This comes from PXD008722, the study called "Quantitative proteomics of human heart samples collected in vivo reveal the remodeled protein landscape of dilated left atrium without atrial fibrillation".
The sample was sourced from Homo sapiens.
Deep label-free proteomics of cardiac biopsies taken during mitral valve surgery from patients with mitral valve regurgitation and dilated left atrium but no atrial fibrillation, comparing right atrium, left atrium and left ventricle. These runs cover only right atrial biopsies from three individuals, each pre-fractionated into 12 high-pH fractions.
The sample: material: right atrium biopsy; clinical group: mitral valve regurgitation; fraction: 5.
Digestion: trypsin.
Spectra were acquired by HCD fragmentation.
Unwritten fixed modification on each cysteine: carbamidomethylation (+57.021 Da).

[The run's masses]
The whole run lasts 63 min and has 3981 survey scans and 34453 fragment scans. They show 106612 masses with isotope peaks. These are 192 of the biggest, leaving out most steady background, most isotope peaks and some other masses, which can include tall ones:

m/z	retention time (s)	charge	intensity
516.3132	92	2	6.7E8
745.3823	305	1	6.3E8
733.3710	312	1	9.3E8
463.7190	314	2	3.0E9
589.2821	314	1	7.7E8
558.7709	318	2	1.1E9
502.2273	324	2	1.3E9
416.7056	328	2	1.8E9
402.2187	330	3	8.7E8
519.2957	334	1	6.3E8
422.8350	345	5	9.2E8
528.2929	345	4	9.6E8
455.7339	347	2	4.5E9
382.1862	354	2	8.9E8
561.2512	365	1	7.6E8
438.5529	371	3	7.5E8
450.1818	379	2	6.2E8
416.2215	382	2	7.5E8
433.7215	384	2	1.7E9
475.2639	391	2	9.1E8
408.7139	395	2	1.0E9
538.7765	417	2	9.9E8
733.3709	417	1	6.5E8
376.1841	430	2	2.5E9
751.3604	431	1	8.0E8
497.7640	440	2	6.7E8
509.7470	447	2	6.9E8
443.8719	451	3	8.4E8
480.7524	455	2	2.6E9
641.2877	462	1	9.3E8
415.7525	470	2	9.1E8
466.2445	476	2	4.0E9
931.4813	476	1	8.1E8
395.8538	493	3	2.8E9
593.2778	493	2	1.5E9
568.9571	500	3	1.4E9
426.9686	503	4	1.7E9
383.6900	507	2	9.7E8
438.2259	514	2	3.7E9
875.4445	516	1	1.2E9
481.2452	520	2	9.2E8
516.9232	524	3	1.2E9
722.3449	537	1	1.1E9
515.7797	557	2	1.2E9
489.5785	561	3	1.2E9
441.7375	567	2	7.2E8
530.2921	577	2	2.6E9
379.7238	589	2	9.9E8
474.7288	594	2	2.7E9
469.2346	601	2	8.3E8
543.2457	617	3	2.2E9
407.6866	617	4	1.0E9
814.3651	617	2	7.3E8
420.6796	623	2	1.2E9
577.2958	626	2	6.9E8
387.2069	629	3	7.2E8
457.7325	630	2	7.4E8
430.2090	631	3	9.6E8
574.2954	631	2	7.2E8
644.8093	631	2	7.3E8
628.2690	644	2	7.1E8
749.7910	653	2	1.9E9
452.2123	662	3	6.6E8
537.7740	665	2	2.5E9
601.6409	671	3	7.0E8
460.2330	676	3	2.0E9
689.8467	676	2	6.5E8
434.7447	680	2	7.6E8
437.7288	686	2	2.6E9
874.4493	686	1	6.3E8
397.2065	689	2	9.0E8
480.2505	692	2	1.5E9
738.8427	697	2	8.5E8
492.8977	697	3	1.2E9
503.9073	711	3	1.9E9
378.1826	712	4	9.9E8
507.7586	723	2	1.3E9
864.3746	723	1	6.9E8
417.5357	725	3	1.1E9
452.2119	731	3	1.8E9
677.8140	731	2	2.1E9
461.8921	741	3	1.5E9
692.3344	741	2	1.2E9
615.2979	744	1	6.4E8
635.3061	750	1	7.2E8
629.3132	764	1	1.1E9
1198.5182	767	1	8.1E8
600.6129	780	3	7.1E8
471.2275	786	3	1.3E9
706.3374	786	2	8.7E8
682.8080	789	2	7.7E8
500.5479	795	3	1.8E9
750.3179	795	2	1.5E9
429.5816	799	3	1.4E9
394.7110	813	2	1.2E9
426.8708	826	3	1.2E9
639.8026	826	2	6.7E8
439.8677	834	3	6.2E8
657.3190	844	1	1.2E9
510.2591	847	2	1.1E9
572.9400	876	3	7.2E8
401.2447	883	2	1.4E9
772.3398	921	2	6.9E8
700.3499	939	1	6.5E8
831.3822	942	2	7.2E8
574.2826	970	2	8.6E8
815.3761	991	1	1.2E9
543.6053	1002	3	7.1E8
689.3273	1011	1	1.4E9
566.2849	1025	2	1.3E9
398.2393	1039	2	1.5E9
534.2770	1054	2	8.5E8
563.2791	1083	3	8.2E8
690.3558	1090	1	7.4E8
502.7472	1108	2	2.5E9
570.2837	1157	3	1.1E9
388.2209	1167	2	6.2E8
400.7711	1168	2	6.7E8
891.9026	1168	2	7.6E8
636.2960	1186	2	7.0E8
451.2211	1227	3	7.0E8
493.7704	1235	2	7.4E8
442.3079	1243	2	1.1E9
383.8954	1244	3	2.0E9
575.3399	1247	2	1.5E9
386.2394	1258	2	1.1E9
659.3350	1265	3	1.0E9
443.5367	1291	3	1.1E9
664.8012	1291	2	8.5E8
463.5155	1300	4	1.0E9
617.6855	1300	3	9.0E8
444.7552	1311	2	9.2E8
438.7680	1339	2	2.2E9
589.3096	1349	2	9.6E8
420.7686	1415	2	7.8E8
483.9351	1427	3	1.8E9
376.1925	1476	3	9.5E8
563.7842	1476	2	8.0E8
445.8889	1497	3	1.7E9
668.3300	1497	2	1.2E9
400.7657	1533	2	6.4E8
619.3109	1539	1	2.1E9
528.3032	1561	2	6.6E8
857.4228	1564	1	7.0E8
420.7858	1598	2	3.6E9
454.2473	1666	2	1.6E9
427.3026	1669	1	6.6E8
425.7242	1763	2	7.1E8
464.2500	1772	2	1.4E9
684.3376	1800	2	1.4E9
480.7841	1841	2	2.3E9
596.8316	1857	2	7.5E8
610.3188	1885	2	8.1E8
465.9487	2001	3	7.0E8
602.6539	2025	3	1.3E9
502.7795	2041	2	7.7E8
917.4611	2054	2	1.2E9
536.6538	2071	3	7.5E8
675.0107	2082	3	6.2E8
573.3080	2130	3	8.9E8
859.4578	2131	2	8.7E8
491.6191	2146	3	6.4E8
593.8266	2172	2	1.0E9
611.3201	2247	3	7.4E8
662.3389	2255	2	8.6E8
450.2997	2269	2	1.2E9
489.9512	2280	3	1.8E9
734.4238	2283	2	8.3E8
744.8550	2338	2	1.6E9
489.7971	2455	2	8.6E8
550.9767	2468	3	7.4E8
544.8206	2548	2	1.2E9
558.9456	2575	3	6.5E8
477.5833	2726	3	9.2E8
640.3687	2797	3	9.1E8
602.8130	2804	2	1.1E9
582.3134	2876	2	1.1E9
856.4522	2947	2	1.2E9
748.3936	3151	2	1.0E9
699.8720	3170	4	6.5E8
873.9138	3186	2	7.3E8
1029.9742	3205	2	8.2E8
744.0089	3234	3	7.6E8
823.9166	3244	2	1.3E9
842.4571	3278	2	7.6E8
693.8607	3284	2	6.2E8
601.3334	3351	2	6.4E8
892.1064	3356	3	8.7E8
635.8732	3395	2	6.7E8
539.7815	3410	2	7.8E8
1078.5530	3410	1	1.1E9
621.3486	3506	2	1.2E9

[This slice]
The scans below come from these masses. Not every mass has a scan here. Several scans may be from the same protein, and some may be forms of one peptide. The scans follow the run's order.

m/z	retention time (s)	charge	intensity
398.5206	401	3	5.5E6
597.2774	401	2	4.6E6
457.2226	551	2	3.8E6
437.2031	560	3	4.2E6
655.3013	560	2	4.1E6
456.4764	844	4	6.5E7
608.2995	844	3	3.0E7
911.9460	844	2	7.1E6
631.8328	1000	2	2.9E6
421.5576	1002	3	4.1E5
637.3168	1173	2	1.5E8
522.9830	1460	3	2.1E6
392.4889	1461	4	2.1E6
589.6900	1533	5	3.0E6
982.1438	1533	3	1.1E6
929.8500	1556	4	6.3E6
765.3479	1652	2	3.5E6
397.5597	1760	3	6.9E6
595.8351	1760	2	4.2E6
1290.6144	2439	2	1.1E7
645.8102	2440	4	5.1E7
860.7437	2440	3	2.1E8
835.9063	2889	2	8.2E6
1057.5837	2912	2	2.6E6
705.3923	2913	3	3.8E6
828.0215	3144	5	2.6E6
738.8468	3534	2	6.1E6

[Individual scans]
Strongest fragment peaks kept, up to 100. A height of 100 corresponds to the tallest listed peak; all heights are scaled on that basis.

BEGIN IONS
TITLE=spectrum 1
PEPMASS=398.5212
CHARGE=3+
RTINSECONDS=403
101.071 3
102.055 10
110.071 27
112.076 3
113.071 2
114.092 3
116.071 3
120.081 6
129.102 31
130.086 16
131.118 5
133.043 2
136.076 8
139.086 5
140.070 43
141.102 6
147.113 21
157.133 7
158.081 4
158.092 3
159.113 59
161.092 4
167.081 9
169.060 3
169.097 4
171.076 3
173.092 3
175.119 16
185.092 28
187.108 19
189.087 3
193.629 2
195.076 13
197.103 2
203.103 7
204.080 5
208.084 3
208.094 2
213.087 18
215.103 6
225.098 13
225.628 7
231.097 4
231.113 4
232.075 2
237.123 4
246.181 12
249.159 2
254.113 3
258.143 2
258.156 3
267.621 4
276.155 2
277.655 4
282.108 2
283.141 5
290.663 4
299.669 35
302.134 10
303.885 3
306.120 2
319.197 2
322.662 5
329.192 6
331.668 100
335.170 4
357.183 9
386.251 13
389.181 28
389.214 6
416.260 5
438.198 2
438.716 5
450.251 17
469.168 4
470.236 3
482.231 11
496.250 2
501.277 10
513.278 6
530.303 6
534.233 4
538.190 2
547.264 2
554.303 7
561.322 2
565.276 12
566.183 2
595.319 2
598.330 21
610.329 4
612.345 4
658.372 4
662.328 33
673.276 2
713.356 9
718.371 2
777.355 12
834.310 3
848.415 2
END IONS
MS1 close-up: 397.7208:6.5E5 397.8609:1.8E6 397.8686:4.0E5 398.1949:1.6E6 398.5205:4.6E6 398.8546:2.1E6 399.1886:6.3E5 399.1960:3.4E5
What each peak is: 102.055 a1, 129.102 y1-H2O, 130.086 y1-NH3, 147.113 y1, 193.629 y3-CH4SO++, 203.103 a2, 213.087 b2-H2O, 225.628 y3++, 231.097 b2, 283.141 y4++, 299.669 y5-CH4SO++, 302.134 SVD internal, 322.662 y5-H2O++, 331.668 y5++, 357.183 y6-CH4SO++, 386.251 y3-CH4SO, 389.181 y6++, 438.716 y7++, 450.251 y3, 482.231 y8++, 501.277 y4-CH4SO, 547.264 y4-H2O, 565.276 y4, 598.330 y5-CH4SO, 662.328 y5, 713.356 y6-CH4SO, 777.355 y6
Candidate: ETSVDPDM[Oxidation]RK
How sure: secure, 99%
Source protein: Sepiapterin reductase (SPR, P35270)

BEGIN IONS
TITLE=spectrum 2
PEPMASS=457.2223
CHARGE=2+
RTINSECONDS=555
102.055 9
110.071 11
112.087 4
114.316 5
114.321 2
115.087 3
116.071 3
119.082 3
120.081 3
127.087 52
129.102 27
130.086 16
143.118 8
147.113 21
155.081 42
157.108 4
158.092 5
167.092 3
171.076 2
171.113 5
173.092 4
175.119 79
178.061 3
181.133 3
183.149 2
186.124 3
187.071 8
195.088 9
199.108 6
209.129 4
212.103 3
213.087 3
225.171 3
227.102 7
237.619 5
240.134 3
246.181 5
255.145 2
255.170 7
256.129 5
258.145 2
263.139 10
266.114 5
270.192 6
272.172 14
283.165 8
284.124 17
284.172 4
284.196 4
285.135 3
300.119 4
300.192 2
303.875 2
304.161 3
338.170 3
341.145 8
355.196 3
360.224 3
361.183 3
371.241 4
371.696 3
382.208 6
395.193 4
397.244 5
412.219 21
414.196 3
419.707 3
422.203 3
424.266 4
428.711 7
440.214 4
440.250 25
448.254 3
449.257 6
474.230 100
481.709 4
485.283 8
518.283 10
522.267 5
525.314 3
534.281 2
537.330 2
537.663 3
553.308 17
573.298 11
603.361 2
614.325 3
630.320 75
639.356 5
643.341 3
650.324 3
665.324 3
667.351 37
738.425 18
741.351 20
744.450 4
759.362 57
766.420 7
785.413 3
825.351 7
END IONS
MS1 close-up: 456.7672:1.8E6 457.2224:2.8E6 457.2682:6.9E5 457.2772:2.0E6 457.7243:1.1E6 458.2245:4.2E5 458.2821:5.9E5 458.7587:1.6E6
What each peak is: 102.055 immonium E, 112.087 immonium R-NH3, 127.087 a2, 155.081 b2, 157.108 y1-H2O, 158.092 y1-NH3, 171.076 P[Oxidation]G internal, 175.119 y1, 187.071 EG internal, 199.108 PE-CO internal, 227.102 PE internal, 237.619 y4++, 256.129 a3, 266.114 b3-H2O, 284.124 b3, 300.119 P[Oxidation]GE internal, 304.161 y2, 341.145 b4, 361.183 y3, 412.219 a5, 419.707 y8-H2O++, 422.203 b5-H2O, 428.711 y8++, 440.214 b5, 474.230 y4, 573.298 y5, 630.320 y6, 741.351 y7-H2O, 759.362 y7
Candidate: GPEGVP[Oxidation]GER
How sure: probable, 90%
Source protein: Collagen alpha-1(XXVIII) chain (COL28A1, Q2UY09)

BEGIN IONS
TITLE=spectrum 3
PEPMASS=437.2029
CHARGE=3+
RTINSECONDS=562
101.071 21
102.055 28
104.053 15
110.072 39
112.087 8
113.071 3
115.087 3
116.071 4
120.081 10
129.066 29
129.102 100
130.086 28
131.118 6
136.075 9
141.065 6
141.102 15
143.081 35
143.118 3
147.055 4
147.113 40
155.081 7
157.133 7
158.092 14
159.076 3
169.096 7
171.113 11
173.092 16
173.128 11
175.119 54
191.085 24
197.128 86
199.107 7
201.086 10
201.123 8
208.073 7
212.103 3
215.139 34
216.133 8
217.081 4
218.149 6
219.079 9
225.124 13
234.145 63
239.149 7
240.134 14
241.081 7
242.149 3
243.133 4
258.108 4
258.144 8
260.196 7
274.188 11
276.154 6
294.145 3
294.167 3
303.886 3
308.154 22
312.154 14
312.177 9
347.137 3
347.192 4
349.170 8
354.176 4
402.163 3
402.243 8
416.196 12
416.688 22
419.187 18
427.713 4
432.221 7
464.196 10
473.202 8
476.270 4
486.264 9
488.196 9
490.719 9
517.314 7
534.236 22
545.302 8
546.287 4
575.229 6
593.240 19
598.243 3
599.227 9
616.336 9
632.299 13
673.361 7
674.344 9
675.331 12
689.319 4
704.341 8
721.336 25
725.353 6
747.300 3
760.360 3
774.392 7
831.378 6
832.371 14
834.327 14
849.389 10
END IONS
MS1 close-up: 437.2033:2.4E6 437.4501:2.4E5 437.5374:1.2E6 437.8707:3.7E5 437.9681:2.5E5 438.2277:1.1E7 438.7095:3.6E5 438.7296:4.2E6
What each peak is: 101.071 immonium Q, 102.055 a1, 104.053 immonium M, 129.102 y1-H2O, 130.086 y1-NH3, 147.113 y1, 215.139 a2, 216.133 y2-H2O, 225.124 b2-H2O, 234.145 y2, 243.133 b2, 312.154 b3-H2O, 347.137 SMQ internal, 349.170 y3, 416.196 y7-H2O++, 416.688 y7-NH3++, 464.196 y4, 488.196 KEDD internal, 490.719 y8++, 534.236 y9++, 575.229 y5-H2O, 593.240 y5, 721.336 y6, 831.378 y7-H2O, 832.371 y7-NH3, 849.389 y7
Candidate: EISMQKEDDSK
How sure: secure, 99%
Source protein: Desmoplakin (DSP, P15924)

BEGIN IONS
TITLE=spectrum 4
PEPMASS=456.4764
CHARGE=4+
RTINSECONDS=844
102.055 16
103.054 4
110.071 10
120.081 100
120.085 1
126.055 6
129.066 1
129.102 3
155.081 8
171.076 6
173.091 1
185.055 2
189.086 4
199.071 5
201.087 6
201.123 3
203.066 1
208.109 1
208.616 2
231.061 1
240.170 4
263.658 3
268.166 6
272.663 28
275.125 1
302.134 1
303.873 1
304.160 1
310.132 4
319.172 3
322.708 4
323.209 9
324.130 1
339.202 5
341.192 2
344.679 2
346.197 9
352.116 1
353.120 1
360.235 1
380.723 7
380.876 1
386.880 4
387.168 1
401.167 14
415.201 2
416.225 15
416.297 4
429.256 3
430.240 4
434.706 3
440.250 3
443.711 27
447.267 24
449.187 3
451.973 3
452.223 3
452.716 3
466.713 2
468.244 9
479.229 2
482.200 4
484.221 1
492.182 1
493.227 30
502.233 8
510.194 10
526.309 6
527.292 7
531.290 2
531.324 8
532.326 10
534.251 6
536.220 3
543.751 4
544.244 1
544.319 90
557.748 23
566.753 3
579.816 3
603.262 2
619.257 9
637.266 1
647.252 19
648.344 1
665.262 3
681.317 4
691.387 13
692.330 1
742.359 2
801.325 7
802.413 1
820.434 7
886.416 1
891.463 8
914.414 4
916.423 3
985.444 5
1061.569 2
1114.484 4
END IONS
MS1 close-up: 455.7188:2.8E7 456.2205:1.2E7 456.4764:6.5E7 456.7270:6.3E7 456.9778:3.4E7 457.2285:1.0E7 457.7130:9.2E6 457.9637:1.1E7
What each peak is: 102.055 a1, 110.071 immonium H, 120.081 immonium F, 129.102 y1-H2O, 155.081 PG internal, 173.091 AE-CO internal, 189.086 a2, 199.071 b2-H2O, 201.087 AE internal, 263.658 y5-H2O++, 268.166 PGI internal, 272.663 y5++, 275.125 HH internal, 324.130 b6-H2O++, 339.202 PGIA internal, 341.192 PSR internal, 346.197 y6++, 360.235 y3, 386.880 y11+++, 401.167 b8-H2O++, 429.256 y4-H2O, 430.240 y4-NH3, 447.267 y4, 449.187 SSHH internal, 451.973 prec-H2O++++, 452.223 prec-NH3++++, 466.713 b9++, 468.244 PGIAE internal, 493.227 b10-H2O++, 502.233 b10++, 510.194 b5-H2O, 526.309 y5-H2O, 527.292 y5-NH3, 531.290 y10++, 544.319 y5, 557.748 b11-H2O++, 566.753 b11++, 579.816 y11++, 637.266 a6, 647.252 b6-H2O, 648.344 y12++, 665.262 b6, 691.387 y6, 801.325 b8-H2O, 802.413 y7-H2O, 820.434 y7, 891.463 y8, 914.414 b9-H2O, 985.444 b10-H2O, 1061.569 y10, 1114.484 b11-H2O
Candidate: ESSSHHPGIAEFPSRGK
How sure: secure, 99%
Source protein: Fibrinogen alpha chain (FGA, P02671)

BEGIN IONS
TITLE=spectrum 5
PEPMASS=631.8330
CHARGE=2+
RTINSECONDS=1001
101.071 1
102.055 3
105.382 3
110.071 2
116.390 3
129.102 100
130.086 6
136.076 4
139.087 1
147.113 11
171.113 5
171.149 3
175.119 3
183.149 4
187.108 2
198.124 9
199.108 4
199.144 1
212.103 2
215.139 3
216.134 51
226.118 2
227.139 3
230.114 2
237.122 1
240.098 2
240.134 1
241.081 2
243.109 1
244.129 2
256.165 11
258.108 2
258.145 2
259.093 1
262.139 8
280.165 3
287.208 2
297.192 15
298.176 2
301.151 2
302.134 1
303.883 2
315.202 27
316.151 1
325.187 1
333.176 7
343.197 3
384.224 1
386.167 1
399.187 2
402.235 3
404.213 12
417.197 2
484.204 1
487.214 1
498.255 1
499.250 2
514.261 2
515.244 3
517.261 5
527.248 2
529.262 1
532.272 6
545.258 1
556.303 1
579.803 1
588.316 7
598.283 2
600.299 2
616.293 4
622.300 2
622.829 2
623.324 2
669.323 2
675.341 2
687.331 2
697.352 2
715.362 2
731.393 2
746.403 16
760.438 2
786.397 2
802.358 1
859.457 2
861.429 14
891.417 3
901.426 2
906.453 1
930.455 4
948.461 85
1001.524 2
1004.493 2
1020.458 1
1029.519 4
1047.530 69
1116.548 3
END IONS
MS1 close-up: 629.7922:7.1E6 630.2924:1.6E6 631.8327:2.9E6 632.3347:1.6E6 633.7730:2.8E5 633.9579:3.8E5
What each peak is: 101.071 immonium Q, 129.102 y1-H2O, 130.086 y1-NH3, 147.113 y1, 187.108 VS internal, 198.124 b2-H2O, 199.108 b2-NH3, 212.103 TQ-H2O internal, 215.139 LT internal, 216.134 b2, 230.114 TQ internal, 244.129 y2-H2O, 258.108 AAN[Deamidated] internal, 262.139 y2, 287.208 a3, 297.192 b3-H2O, 298.176 b3-NH3, 301.151 TQA internal, 302.134 VSD internal, 315.202 b3, 316.151 y3-NH3, 325.187 LTQ-H2O internal, 333.176 y3, 343.197 LTQ internal, 384.224 b4-H2O, 386.167 QAAN[Deamidated] internal, 402.235 b4, 404.213 y4, 417.197 SDLT internal, 499.250 b5-H2O, 515.244 y5-NH3, 517.261 b5, 532.272 y5, 579.803 y11-NH3++, 588.316 y11++, 616.293 y6-NH3, 622.829 prec-H2O++, 623.324 prec-NH3++, 731.393 b7, 746.403 y7, 859.457 b8, 861.429 y8, 930.455 y9-H2O, 948.461 y9, 1001.524 b10, 1029.519 y10-H2O, 1047.530 y10, 1116.548 b11
Candidate: SKVSDLTQAAN[Deamidated]K
How sure: secure, 99%
Source protein: Desmin (DES, P17661)

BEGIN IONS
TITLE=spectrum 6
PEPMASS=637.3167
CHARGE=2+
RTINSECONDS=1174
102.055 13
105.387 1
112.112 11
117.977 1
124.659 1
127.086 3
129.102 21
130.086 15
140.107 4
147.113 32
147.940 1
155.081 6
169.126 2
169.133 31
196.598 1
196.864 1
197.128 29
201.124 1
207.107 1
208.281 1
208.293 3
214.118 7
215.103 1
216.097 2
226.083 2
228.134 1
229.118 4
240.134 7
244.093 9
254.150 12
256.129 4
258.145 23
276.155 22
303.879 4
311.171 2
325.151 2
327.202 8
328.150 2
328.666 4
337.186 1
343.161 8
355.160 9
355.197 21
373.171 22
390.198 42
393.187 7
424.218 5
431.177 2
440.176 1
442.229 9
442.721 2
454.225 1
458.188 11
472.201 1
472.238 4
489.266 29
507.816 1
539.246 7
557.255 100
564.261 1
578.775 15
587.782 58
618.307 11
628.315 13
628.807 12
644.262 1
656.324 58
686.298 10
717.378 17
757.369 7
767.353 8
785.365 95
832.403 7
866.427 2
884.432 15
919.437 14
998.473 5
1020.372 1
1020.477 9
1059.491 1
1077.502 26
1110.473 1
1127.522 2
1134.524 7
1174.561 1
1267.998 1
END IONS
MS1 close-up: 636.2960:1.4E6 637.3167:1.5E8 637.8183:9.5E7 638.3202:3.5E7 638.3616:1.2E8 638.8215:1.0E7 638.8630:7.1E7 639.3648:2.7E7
What each peak is: no ion series assigned
Candidate: none found

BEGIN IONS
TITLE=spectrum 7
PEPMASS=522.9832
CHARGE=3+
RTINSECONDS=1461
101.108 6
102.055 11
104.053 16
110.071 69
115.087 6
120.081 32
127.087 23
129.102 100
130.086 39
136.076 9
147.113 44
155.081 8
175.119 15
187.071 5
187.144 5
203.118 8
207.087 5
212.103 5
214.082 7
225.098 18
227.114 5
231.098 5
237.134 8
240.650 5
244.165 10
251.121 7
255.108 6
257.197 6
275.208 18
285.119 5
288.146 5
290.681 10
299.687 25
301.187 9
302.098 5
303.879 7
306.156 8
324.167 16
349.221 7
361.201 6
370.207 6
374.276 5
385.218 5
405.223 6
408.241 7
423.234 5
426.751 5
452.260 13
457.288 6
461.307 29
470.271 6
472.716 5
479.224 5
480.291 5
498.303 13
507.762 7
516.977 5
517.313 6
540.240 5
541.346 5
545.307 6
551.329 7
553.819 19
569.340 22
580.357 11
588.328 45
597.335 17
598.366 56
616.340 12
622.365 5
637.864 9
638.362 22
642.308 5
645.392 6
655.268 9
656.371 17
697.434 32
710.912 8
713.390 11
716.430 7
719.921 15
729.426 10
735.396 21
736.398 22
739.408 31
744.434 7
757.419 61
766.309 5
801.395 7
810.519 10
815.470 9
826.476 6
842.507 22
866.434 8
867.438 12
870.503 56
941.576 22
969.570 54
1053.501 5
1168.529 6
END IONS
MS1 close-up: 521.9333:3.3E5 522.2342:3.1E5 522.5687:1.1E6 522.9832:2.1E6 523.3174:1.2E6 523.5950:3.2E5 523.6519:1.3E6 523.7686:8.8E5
What each peak is: 101.108 immonium K, 110.071 immonium H, 129.102 y1-H2O, 130.086 y1-NH3, 147.113 y1, 207.087 HS-H2O internal, 225.098 HS internal, 237.134 VH internal, 240.650 b4-H2O++, 255.108 b2-NH3, 257.197 y2-H2O, 275.208 y2, 290.681 y5-H2O++, 299.687 y5++, 306.156 VHS-H2O internal, 324.167 VHS internal, 349.221 y6++, 370.207 b7-H2O++, 374.276 y3, 385.218 b3, 423.234 VHSV internal, 426.751 b8-H2O++, 452.260 HSVK internal, 461.307 y4, 480.291 b4-H2O, 498.303 b4, 516.977 prec-H2O+++, 517.313 prec-H2O+++ isotope, 541.346 a5, 545.307 b10-NH3++, 551.329 b5-H2O, 553.819 b10++, 569.340 b5, 580.357 y5-H2O, 588.328 b11-H2O++, 597.335 b11++, 598.366 y5, 637.864 b12-H2O++, 638.362 b6-H2O, 656.371 b6, 697.434 y6, 710.912 b13++, 729.426 a7, 739.408 b7-H2O, 757.419 b7, 810.519 y7, 842.507 a8, 870.503 b8, 941.576 a9, 969.570 b9
Candidate: DRLLASTLVHSVKK
How sure: secure, 99%
Source protein: Bcl-2-associated transcription factor 1 (BCLAF1, Q9NYF8)

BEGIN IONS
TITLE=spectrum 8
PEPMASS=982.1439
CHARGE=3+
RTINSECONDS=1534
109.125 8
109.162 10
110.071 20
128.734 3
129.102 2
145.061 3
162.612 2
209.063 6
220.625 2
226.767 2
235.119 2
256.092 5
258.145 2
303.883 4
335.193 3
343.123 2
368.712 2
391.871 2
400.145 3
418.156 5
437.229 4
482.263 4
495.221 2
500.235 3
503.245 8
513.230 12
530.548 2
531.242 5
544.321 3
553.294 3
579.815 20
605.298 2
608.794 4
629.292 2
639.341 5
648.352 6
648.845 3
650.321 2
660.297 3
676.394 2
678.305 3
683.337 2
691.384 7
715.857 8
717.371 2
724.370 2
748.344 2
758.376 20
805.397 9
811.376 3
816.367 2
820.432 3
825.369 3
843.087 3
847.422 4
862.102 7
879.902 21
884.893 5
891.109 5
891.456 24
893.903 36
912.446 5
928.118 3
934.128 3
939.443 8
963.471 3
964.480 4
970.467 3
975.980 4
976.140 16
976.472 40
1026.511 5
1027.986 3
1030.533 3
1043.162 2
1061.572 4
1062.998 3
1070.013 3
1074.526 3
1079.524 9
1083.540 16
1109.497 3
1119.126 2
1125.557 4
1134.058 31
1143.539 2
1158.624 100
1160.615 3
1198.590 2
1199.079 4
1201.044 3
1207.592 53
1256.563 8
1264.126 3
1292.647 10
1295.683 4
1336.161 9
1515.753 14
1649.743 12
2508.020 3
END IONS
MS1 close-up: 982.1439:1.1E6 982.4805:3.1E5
Compared with scan 4, this peptide measures about 1121.53 Da heavier. The peaks in common include that scan's y5, y6, y7, y8, y10, y11++ and y12++. Shifted by that mass, divided by the ion's charge: scan 4's b10++ to 1062.998 (b21++ here).
What each peak is: 110.071 immonium H, 129.102 y1-H2O, 145.061 b2, 235.119 HP internal, 256.092 b3-H2O, 258.145 KE internal, 343.123 b4-H2O, 400.145 b5-H2O, 418.156 b5, 437.229 y8-H2O++, 503.245 a6, 513.230 b6-H2O, 531.242 b6, 544.321 y5, 579.815 y11++, 639.341 y12-H2O++, 648.352 y12++, 660.297 b7-H2O, 678.305 b7, 691.384 y6, 816.367 b16-H2O++, 820.432 y7, 825.369 b16++, 847.422 y16++, 884.893 b17-H2O++, 891.109 y25+++, 891.456 y8, 893.903 b17++, 934.128 y26+++, 975.980 y18++, 976.140 prec-H2O+++, 976.472 prec-NH3+++, 1026.511 y19++, 1061.572 y10, 1062.998 b21++, 1074.526 y20-H2O++, 1083.540 y20++, 1125.557 y21-NH3++, 1134.058 y21++, 1158.624 y11, 1198.590 y22-H2O++, 1199.079 y22-NH3++, 1201.044 b23++, 1207.592 y22++, 1264.126 y23++, 1292.647 y24++, 1295.683 y12, 1336.161 y25++, 1649.743 b16
Candidate: GSESGIFTNTKESSSHHPGIAEFPSRGK
How sure: secure, 99%
Source protein: Fibrinogen alpha chain (FGA, P02671)

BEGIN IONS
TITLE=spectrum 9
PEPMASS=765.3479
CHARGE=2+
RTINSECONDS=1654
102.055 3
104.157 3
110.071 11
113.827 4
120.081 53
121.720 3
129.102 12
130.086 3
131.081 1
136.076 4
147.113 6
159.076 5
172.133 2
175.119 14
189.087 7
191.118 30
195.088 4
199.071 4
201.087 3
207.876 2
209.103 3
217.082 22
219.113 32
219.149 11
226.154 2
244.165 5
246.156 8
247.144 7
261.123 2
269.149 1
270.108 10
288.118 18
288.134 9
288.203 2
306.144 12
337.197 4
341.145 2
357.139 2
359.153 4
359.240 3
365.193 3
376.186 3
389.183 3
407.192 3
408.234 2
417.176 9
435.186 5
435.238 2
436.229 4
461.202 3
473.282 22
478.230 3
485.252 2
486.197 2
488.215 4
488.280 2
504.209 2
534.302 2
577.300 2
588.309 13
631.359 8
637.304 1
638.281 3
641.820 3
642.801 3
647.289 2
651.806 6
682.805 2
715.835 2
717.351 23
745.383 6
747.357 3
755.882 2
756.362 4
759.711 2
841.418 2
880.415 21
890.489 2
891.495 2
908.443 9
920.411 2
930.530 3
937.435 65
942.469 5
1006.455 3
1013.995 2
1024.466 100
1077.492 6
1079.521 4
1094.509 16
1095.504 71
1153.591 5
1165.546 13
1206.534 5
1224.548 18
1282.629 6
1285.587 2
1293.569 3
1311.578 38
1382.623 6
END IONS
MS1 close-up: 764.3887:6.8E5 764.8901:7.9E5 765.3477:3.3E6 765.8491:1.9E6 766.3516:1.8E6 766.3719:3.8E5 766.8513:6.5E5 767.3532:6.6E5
What each peak is: 102.055 immonium E, 120.081 immonium F, 131.081 AS-CO internal, 136.076 immonium Y, 159.076 AS internal, 175.119 y1, 189.087 SE-CO internal, 191.118 a2, 199.071 SE-H2O internal, 201.087 EA internal, 217.082 SE internal, 219.113 b2, 246.156 y2, 270.108 ASE-H2O internal, 288.118 ASE internal, 288.134 b3-H2O, 306.144 b3, 359.153 ASEA internal, 359.240 y3, 407.192 a4, 417.176 b4-H2O, 435.186 b4, 473.282 y4, 488.215 b5-H2O, 588.309 y5, 647.289 y12-H2O++, 682.805 y13-H2O++, 717.351 y6, 880.415 y7, 920.411 y8-NH3, 937.435 y8, 1006.455 y9-H2O, 1024.466 y9, 1077.492 y10-H2O, 1095.504 y10, 1206.534 y11-H2O, 1224.548 y11, 1293.569 y12-H2O, 1311.578 y12, 1382.623 y13
Candidate: FASEASGYQ[Deamidated]DNIAR
How sure: secure, 99%
Source protein: Desmin (DES, P17661)

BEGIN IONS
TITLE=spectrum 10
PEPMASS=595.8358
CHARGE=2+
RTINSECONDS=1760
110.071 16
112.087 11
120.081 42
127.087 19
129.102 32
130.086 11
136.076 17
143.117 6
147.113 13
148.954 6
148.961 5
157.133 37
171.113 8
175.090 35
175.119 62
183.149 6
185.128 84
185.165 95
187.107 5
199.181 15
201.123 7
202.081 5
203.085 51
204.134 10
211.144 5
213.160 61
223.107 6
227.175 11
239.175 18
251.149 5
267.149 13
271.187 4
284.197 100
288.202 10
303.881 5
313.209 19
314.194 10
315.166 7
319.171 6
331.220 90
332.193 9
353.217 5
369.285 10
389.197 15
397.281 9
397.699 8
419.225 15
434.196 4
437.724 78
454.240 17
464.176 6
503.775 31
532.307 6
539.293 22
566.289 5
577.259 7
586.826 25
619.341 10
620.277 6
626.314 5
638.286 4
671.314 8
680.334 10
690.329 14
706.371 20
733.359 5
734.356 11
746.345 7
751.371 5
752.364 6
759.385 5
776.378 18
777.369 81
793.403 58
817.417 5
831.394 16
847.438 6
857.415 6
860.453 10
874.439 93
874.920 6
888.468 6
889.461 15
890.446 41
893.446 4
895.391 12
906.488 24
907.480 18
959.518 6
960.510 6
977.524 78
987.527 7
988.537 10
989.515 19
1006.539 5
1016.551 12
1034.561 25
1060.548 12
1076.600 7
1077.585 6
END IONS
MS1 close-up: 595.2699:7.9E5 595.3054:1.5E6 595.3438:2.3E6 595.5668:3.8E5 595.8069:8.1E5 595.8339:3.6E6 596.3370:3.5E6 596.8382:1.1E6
What each peak is: 112.087 immonium R-NH3, 120.081 immonium F, 143.117 AV-CO internal, 157.133 a2, 171.113 AV internal, 175.119 y1, 185.128 b2, 185.165 VI-CO internal, 201.123 IS internal, 202.081 SN internal, 213.160 VI internal, 284.197 b3, 313.209 y2-H2O, 314.194 y2-NH3, 315.166 ISN internal, 331.220 y2, 369.285 a4, 397.281 b4, 397.699 y6++, 454.240 y7++, 464.176 SNFD internal, 503.775 y8++, 539.293 y9++, 586.826 prec-H2O++, 690.329 y5-NH3, 776.378 y6-H2O, 777.369 y6-NH3, 860.453 b8, 889.461 y7-H2O, 890.446 y7-NH3, 907.480 y7, 988.537 y8-H2O, 989.515 y8-NH3, 1006.539 y8, 1016.551 b9, 1060.548 y9-NH3, 1077.585 y9
Candidate: LAVISNFDRR
How sure: secure, 99%
Source protein: Haloacid dehalogenase-like hydrolase domain-containing protein 3 (HDHD3, Q9BSH5)

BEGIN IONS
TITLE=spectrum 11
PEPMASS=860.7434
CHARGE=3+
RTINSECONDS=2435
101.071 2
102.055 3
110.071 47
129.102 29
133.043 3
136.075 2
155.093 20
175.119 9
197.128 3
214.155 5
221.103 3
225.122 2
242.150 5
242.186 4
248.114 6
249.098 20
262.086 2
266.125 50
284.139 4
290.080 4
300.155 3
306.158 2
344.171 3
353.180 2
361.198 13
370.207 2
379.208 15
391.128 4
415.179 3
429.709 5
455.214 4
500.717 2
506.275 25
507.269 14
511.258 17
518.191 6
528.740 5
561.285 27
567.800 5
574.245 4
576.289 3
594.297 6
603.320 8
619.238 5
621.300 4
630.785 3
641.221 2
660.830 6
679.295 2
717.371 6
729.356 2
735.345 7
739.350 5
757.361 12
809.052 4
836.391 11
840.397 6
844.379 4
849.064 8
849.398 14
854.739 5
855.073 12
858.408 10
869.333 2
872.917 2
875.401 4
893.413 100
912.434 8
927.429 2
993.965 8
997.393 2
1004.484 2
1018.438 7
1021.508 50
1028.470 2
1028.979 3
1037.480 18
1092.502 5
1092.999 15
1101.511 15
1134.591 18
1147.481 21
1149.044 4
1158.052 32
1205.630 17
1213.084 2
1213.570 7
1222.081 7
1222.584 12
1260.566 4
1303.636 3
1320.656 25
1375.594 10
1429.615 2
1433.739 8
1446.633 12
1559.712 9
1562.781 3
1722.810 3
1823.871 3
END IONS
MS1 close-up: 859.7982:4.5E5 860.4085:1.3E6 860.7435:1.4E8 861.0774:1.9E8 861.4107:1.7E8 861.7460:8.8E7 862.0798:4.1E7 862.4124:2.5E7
What each peak is: 101.071 immonium Q, 102.055 immonium E, 110.071 immonium H, 133.043 immonium C(cam), 136.075 immonium Y, 175.119 y1, 214.155 QI-CO internal, 242.150 QI internal, 242.186 LK internal, 248.114 b2-H2O, 249.098 b2-NH3, 262.086 TC internal, 266.125 b2, 290.080 CE internal, 300.155 IDA internal, 306.158 y2, 361.198 b3-H2O, 370.207 QIQ internal, 379.208 b3, 391.128 TCE internal, 429.709 b7++, 500.717 b8-H2O++, 506.275 y4, 507.269 b4, 511.258 y9++, 518.191 CEID internal, 567.800 y10++, 574.245 b9++, 576.289 b5-H2O, 594.297 b5, 603.320 y11++, 621.300 y5, 630.785 b10++, 660.830 y12++, 679.295 b11-H2O++, 717.371 y13++, 735.345 y6, 739.350 b6-H2O, 757.361 b6, 836.391 y7, 840.397 b7-H2O, 854.739 prec-H2O+++, 855.073 prec-NH3+++, 858.408 b7, 872.917 b15++, 875.401 y8-H2O, 893.413 y8, 912.434 y16++, 993.965 y17++, 1004.484 y9-NH3, 1018.438 b8, 1021.508 y9, 1028.470 y18-H2O++, 1028.979 b18-H2O++, 1037.480 y18++, 1092.502 y19-H2O++, 1092.999 y19-NH3++, 1101.511 y19++, 1134.591 y10, 1147.481 b9, 1149.044 y20-H2O++, 1158.052 y20++, 1205.630 y11, 1213.084 y21-H2O++, 1213.570 y21-NH3++, 1222.081 y21++, 1222.584 y21++ isotope, 1260.566 b10, 1303.636 y12-NH3, 1320.656 y12, 1375.594 b11, 1429.615 b12-NH3, 1433.739 y13, 1446.633 b12, 1559.712 b13, 1562.781 y14, 1722.810 y15, 1823.871 y16
Candidate: HQIQSYTCEIDALKGTNDSLMR
How sure: secure, 99%
Source protein: Desmin (DES, P17661)

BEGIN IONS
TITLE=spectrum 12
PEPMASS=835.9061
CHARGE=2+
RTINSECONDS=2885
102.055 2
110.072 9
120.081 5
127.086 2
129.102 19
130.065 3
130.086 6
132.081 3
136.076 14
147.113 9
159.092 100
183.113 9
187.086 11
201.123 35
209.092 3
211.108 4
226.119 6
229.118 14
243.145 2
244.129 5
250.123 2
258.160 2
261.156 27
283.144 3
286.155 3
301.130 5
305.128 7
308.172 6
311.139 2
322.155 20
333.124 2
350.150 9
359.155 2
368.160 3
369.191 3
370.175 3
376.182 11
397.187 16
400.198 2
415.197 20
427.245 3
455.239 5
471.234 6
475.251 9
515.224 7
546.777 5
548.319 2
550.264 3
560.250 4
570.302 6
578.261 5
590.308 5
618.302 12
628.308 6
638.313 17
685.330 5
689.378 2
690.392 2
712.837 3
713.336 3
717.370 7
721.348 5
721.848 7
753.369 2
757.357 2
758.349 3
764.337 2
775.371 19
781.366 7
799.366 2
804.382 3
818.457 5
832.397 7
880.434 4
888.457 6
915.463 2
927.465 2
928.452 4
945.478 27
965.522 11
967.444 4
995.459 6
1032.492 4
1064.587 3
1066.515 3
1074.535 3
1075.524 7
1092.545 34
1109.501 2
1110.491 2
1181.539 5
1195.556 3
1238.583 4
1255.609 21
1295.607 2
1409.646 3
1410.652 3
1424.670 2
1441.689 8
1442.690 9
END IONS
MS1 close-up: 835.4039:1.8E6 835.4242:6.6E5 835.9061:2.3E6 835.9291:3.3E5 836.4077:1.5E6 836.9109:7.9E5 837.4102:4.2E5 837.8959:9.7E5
What each peak is: no ion series assigned
Candidate: unknown

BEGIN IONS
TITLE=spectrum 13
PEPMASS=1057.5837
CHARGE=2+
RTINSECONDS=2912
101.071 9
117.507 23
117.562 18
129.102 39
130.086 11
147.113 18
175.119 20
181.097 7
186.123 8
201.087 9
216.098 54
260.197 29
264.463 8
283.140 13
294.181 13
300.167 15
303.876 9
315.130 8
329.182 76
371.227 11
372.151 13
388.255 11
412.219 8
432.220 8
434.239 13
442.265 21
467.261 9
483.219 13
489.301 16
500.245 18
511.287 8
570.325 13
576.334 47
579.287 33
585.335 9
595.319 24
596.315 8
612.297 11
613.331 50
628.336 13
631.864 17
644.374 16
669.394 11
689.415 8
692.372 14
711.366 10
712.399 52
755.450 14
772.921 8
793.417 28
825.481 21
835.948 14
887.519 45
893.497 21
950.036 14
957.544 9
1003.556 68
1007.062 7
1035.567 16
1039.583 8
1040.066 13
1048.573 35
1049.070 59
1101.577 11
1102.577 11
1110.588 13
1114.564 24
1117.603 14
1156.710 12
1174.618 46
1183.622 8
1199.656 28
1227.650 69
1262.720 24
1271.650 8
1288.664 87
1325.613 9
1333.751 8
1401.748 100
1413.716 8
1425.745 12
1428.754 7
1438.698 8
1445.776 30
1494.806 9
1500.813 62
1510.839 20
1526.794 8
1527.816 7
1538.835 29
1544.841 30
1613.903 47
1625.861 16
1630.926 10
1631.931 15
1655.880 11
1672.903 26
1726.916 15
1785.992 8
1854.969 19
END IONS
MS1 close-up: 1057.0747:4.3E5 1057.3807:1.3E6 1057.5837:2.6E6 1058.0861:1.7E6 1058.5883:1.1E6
What each peak is: 101.071 immonium Q, 129.102 y1-H2O, 130.086 y1-NH3, 147.113 y1, 216.098 b2, 260.197 y2, 329.182 b3, 371.227 y3-NH3, 388.255 y3, 442.265 b4, 489.301 y4, 570.325 b5, 576.334 y5, 669.394 b6, 689.415 y6, 772.921 y13++, 887.519 y8, 893.497 y15++, 950.036 y16++, 1007.062 y17++, 1048.573 prec-H2O++, 1049.070 prec-NH3++, 1114.564 b9, 1156.710 y10, 1199.656 a10, 1227.650 b10, 1425.745 b12, 1428.754 y12-NH3, 1445.776 y12, 1510.839 a13, 1527.816 y13-NH3, 1538.835 b13, 1544.841 y13, 1625.861 b14, 1655.880 y14-NH3, 1672.903 y14, 1726.916 b15, 1785.992 y15, 1854.969 b16
Candidate: TNLLQVCERIPTISTQLK
How sure: secure, 99%
Source protein: Vinculin (VCL, P18206)

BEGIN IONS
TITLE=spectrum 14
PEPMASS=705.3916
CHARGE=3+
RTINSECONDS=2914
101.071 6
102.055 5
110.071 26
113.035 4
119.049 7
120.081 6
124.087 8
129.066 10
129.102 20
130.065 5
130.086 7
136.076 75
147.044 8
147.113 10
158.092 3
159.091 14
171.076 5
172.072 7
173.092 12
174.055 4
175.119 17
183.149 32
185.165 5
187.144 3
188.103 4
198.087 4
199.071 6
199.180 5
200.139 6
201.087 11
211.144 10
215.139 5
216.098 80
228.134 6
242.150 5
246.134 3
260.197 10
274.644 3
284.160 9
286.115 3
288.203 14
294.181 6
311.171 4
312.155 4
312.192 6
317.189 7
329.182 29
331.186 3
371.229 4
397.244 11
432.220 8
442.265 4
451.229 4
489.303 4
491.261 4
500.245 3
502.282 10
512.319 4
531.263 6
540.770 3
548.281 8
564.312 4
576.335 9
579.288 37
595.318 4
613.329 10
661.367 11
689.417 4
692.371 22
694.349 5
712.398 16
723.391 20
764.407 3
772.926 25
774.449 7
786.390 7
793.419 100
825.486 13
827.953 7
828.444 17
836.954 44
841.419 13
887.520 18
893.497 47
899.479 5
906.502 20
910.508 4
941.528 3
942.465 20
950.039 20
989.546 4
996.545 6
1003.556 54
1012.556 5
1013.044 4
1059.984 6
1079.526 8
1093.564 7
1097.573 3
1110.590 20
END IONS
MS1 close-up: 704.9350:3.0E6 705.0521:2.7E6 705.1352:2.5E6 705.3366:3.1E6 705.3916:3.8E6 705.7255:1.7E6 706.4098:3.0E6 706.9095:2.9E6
The same neutral mass as scan 13, at another charge and at about the same time. Recurring here: scan 13's y2, y4, y5, y6, y8, y13++, y15++ and y16++.
What each peak is: 101.071 immonium Q, 102.055 immonium E, 129.102 y1-H2O, 130.086 y1-NH3, 147.113 y1, 188.103 a2, 198.087 b2-H2O, 199.071 b2-NH3, 216.098 b2, 260.197 y2, 294.181 IPT-H2O internal, 311.171 b3-H2O, 312.155 b3-NH3, 312.192 IPT internal, 329.182 b3, 371.229 y3-NH3, 442.265 b4, 489.303 y4, 576.335 y5, 689.417 y6, 723.391 y12++, 764.407 y13-NH3++, 772.926 y13++, 827.953 y14-H2O++, 828.444 y14-NH3++, 836.954 y14++, 887.520 y8, 893.497 y15++, 941.528 y16-NH3++, 950.039 y16++
Candidate: TNLLQVCERIPTISTQLK
How sure: secure, 99%
Source protein: Vinculin (VCL, P18206)

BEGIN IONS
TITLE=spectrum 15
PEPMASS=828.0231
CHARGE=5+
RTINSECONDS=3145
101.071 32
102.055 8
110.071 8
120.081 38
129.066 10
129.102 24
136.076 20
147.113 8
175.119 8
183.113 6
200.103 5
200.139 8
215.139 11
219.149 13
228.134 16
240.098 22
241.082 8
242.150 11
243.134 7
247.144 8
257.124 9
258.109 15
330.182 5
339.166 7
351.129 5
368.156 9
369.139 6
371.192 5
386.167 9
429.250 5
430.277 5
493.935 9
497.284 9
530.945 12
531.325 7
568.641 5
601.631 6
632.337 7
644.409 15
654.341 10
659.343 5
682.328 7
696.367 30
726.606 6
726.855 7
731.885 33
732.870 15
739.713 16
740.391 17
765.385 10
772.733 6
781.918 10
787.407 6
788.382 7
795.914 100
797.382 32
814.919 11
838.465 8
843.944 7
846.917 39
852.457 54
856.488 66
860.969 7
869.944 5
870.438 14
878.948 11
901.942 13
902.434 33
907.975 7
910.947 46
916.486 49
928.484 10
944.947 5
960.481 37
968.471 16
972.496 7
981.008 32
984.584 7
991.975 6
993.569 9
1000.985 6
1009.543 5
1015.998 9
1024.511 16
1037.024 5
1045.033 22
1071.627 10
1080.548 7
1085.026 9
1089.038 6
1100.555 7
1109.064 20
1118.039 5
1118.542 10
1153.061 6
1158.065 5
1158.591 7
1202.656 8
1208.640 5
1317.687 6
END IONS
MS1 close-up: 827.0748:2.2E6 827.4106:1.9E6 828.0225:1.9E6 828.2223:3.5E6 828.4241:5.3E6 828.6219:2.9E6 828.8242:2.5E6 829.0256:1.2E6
What each peak is: 101.071 immonium Q, 102.055 immonium E, 110.071 immonium H, 175.119 y1, 200.103 QA internal, 200.139 QV-CO internal, 215.139 LT internal, 228.134 QV internal, 240.098 QE-H2O internal, 242.150 LQ internal, 243.134 EI internal, 257.124 QQ internal, 258.109 QE internal, 368.156 QEQ-H2O internal, 371.192 ELQ internal, 386.167 QEQ internal, 430.277 y4, 530.945 b13+++, 531.325 y5, 568.641 b14+++, 632.337 b10++, 644.409 y6, 654.341 b16+++, 659.343 y12++, 696.367 b11++, 731.885 b12++, 739.713 b18+++, 765.385 y14-CH4SO++, 772.733 b19+++, 787.407 b13-NH3++, 788.382 y14-H2O++, 795.914 b13++, 797.382 y14++, 814.919 y15-CH4SO++, 843.944 b14-NH3++, 846.917 y15++, 852.457 b14++, 856.488 y8, 878.948 y16-CH4SO++, 901.942 y16-H2O++, 902.434 y16-NH3++, 907.975 b15-NH3++, 910.947 y16++, 916.486 b15++, 928.484 y17-CH4SO++, 960.481 y17++, 972.496 b16-NH3++, 981.008 b16++, 984.584 y9, 1015.998 y18-NH3++, 1024.511 y18++, 1045.033 b17++, 1100.555 b18-NH3++, 1109.064 b18++, 1153.061 y20++, 1158.591 b19++, 1202.656 y11, 1317.687 y12
Candidate: KVHEEEIRELQAQLQEQQVQVEM[Oxidation]DMSKPDLTAALR
How sure: secure, 98%
Source protein: Desmin (DES, P17661)

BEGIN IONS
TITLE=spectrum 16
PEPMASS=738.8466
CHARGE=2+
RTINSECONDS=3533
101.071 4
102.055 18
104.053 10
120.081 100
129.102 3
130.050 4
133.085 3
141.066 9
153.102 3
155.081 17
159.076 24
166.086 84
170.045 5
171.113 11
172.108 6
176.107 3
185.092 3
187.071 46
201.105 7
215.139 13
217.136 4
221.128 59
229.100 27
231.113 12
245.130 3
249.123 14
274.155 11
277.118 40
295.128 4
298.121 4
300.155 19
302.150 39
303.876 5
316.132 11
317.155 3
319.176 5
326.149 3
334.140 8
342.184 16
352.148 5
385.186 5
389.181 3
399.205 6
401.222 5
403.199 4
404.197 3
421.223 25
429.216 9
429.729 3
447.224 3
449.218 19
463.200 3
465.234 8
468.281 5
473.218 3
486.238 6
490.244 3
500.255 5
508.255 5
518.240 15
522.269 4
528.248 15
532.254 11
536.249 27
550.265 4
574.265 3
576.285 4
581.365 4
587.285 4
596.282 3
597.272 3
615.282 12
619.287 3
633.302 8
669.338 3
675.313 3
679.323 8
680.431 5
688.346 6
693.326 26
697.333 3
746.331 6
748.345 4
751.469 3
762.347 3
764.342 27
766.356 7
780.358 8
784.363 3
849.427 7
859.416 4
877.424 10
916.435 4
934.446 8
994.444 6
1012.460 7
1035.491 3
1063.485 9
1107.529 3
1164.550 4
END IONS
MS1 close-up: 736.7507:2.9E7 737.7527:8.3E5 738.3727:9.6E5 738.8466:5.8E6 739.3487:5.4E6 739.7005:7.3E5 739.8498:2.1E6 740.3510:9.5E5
What each peak is: 102.055 immonium E, 104.053 immonium M, 120.081 immonium F, 155.081 PG internal, 159.076 GE-CO internal, 166.086 y1, 171.113 LG internal, 185.092 SP internal, 187.071 GE internal, 201.105 PM-CO internal, 221.128 a2, 229.100 PM internal, 231.113 b2-H2O, 245.130 FP internal, 249.123 b2, 277.118 y2-H2O, 295.128 y2, 298.121 SPM-H2O internal, 300.155 LGE internal, 302.150 FPG internal, 316.132 SPM internal, 334.140 y3-H2O, 342.184 PML internal, 352.148 y3, 385.186 b4-H2O, 399.205 PMLG internal, 403.199 b4, 429.216 SPML internal, 447.224 y4-H2O, 449.218 FPGF internal, 463.200 FSPM internal, 465.234 y4, 522.269 a5, 528.248 PMLGE internal, 532.254 b5-H2O, 536.249 PGFFS internal, 550.265 b5, 633.302 PGFFSP internal, 669.338 a6, 675.313 y6-H2O, 679.323 b6-H2O, 693.326 y6, 697.333 b6, 762.347 y7-H2O, 766.356 b7-H2O, 780.358 y7, 784.363 b7, 994.444 b9-H2O, 1012.460 b9, 1107.529 b10-H2O, 1164.550 b11-H2O
Candidate: TFPGFFSPMLGEF
How sure: secure, 99%
Source protein: Fibrinogen alpha chain (FGA, P02671)

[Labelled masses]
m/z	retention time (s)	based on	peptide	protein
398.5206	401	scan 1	ETSVDPDM[Oxidation]RK	SPR
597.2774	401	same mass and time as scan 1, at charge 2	ETSVDPDM[Oxidation]RK	SPR
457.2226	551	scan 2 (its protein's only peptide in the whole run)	GPEGVP[Oxidation]GER	COL28A1 (rests on one peptide)
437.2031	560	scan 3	EISMQKEDDSK	DSP
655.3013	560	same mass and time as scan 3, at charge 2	EISMQKEDDSK	DSP
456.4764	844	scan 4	ESSSHHPGIAEFPSRGK	FGA
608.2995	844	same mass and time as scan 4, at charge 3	ESSSHHPGIAEFPSRGK	FGA
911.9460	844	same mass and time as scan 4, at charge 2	ESSSHHPGIAEFPSRGK	FGA
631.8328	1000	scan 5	SKVSDLTQAAN[Deamidated]K	DES
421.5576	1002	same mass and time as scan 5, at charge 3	SKVSDLTQAAN[Deamidated]K	DES
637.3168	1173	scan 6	unknown	-
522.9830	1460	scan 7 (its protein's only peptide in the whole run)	DRLLASTLVHSVKK	BCLAF1 (rests on one peptide)
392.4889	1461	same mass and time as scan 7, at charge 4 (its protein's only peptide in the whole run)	DRLLASTLVHSVKK	BCLAF1 (rests on one peptide)
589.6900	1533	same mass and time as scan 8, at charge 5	GSESGIFTNTKESSSHHPGIAEFPSRGK	FGA
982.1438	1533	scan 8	GSESGIFTNTKESSSHHPGIAEFPSRGK	FGA
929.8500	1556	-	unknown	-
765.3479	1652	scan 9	FASEASGYQ[Deamidated]DNIAR	DES
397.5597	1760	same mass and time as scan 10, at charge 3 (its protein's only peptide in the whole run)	LAVISNFDRR	HDHD3 (rests on one peptide)
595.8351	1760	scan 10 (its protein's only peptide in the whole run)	LAVISNFDRR	HDHD3 (rests on one peptide)
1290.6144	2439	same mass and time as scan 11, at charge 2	HQIQSYTCEIDALKGTNDSLMR	DES
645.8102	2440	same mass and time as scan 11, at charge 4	HQIQSYTCEIDALKGTNDSLMR	DES
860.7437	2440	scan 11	HQIQSYTCEIDALKGTNDSLMR	DES
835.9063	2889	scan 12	unknown	-
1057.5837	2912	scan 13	TNLLQVCERIPTISTQLK	VCL
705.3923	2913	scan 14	TNLLQVCERIPTISTQLK	VCL
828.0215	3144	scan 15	KVHEEEIRELQAQLQEQQVQVEM[Oxidation]DMSKPDLTAALR	DES
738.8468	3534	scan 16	TFPGFFSPMLGEF	FGA

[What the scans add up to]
- Scans 4, 8 and 16: 3 peptides of Fibrinogen alpha chain (FGA, P02671). These scans cover residues 528-540 and 548-575 of its 866 residues.
- Scans 5, 9, 11 and 15: 4 peptides of Desmin (DES, P17661). These scans cover residues 241-275, 298-309, 326-347 and 356-369 of its 470 residues.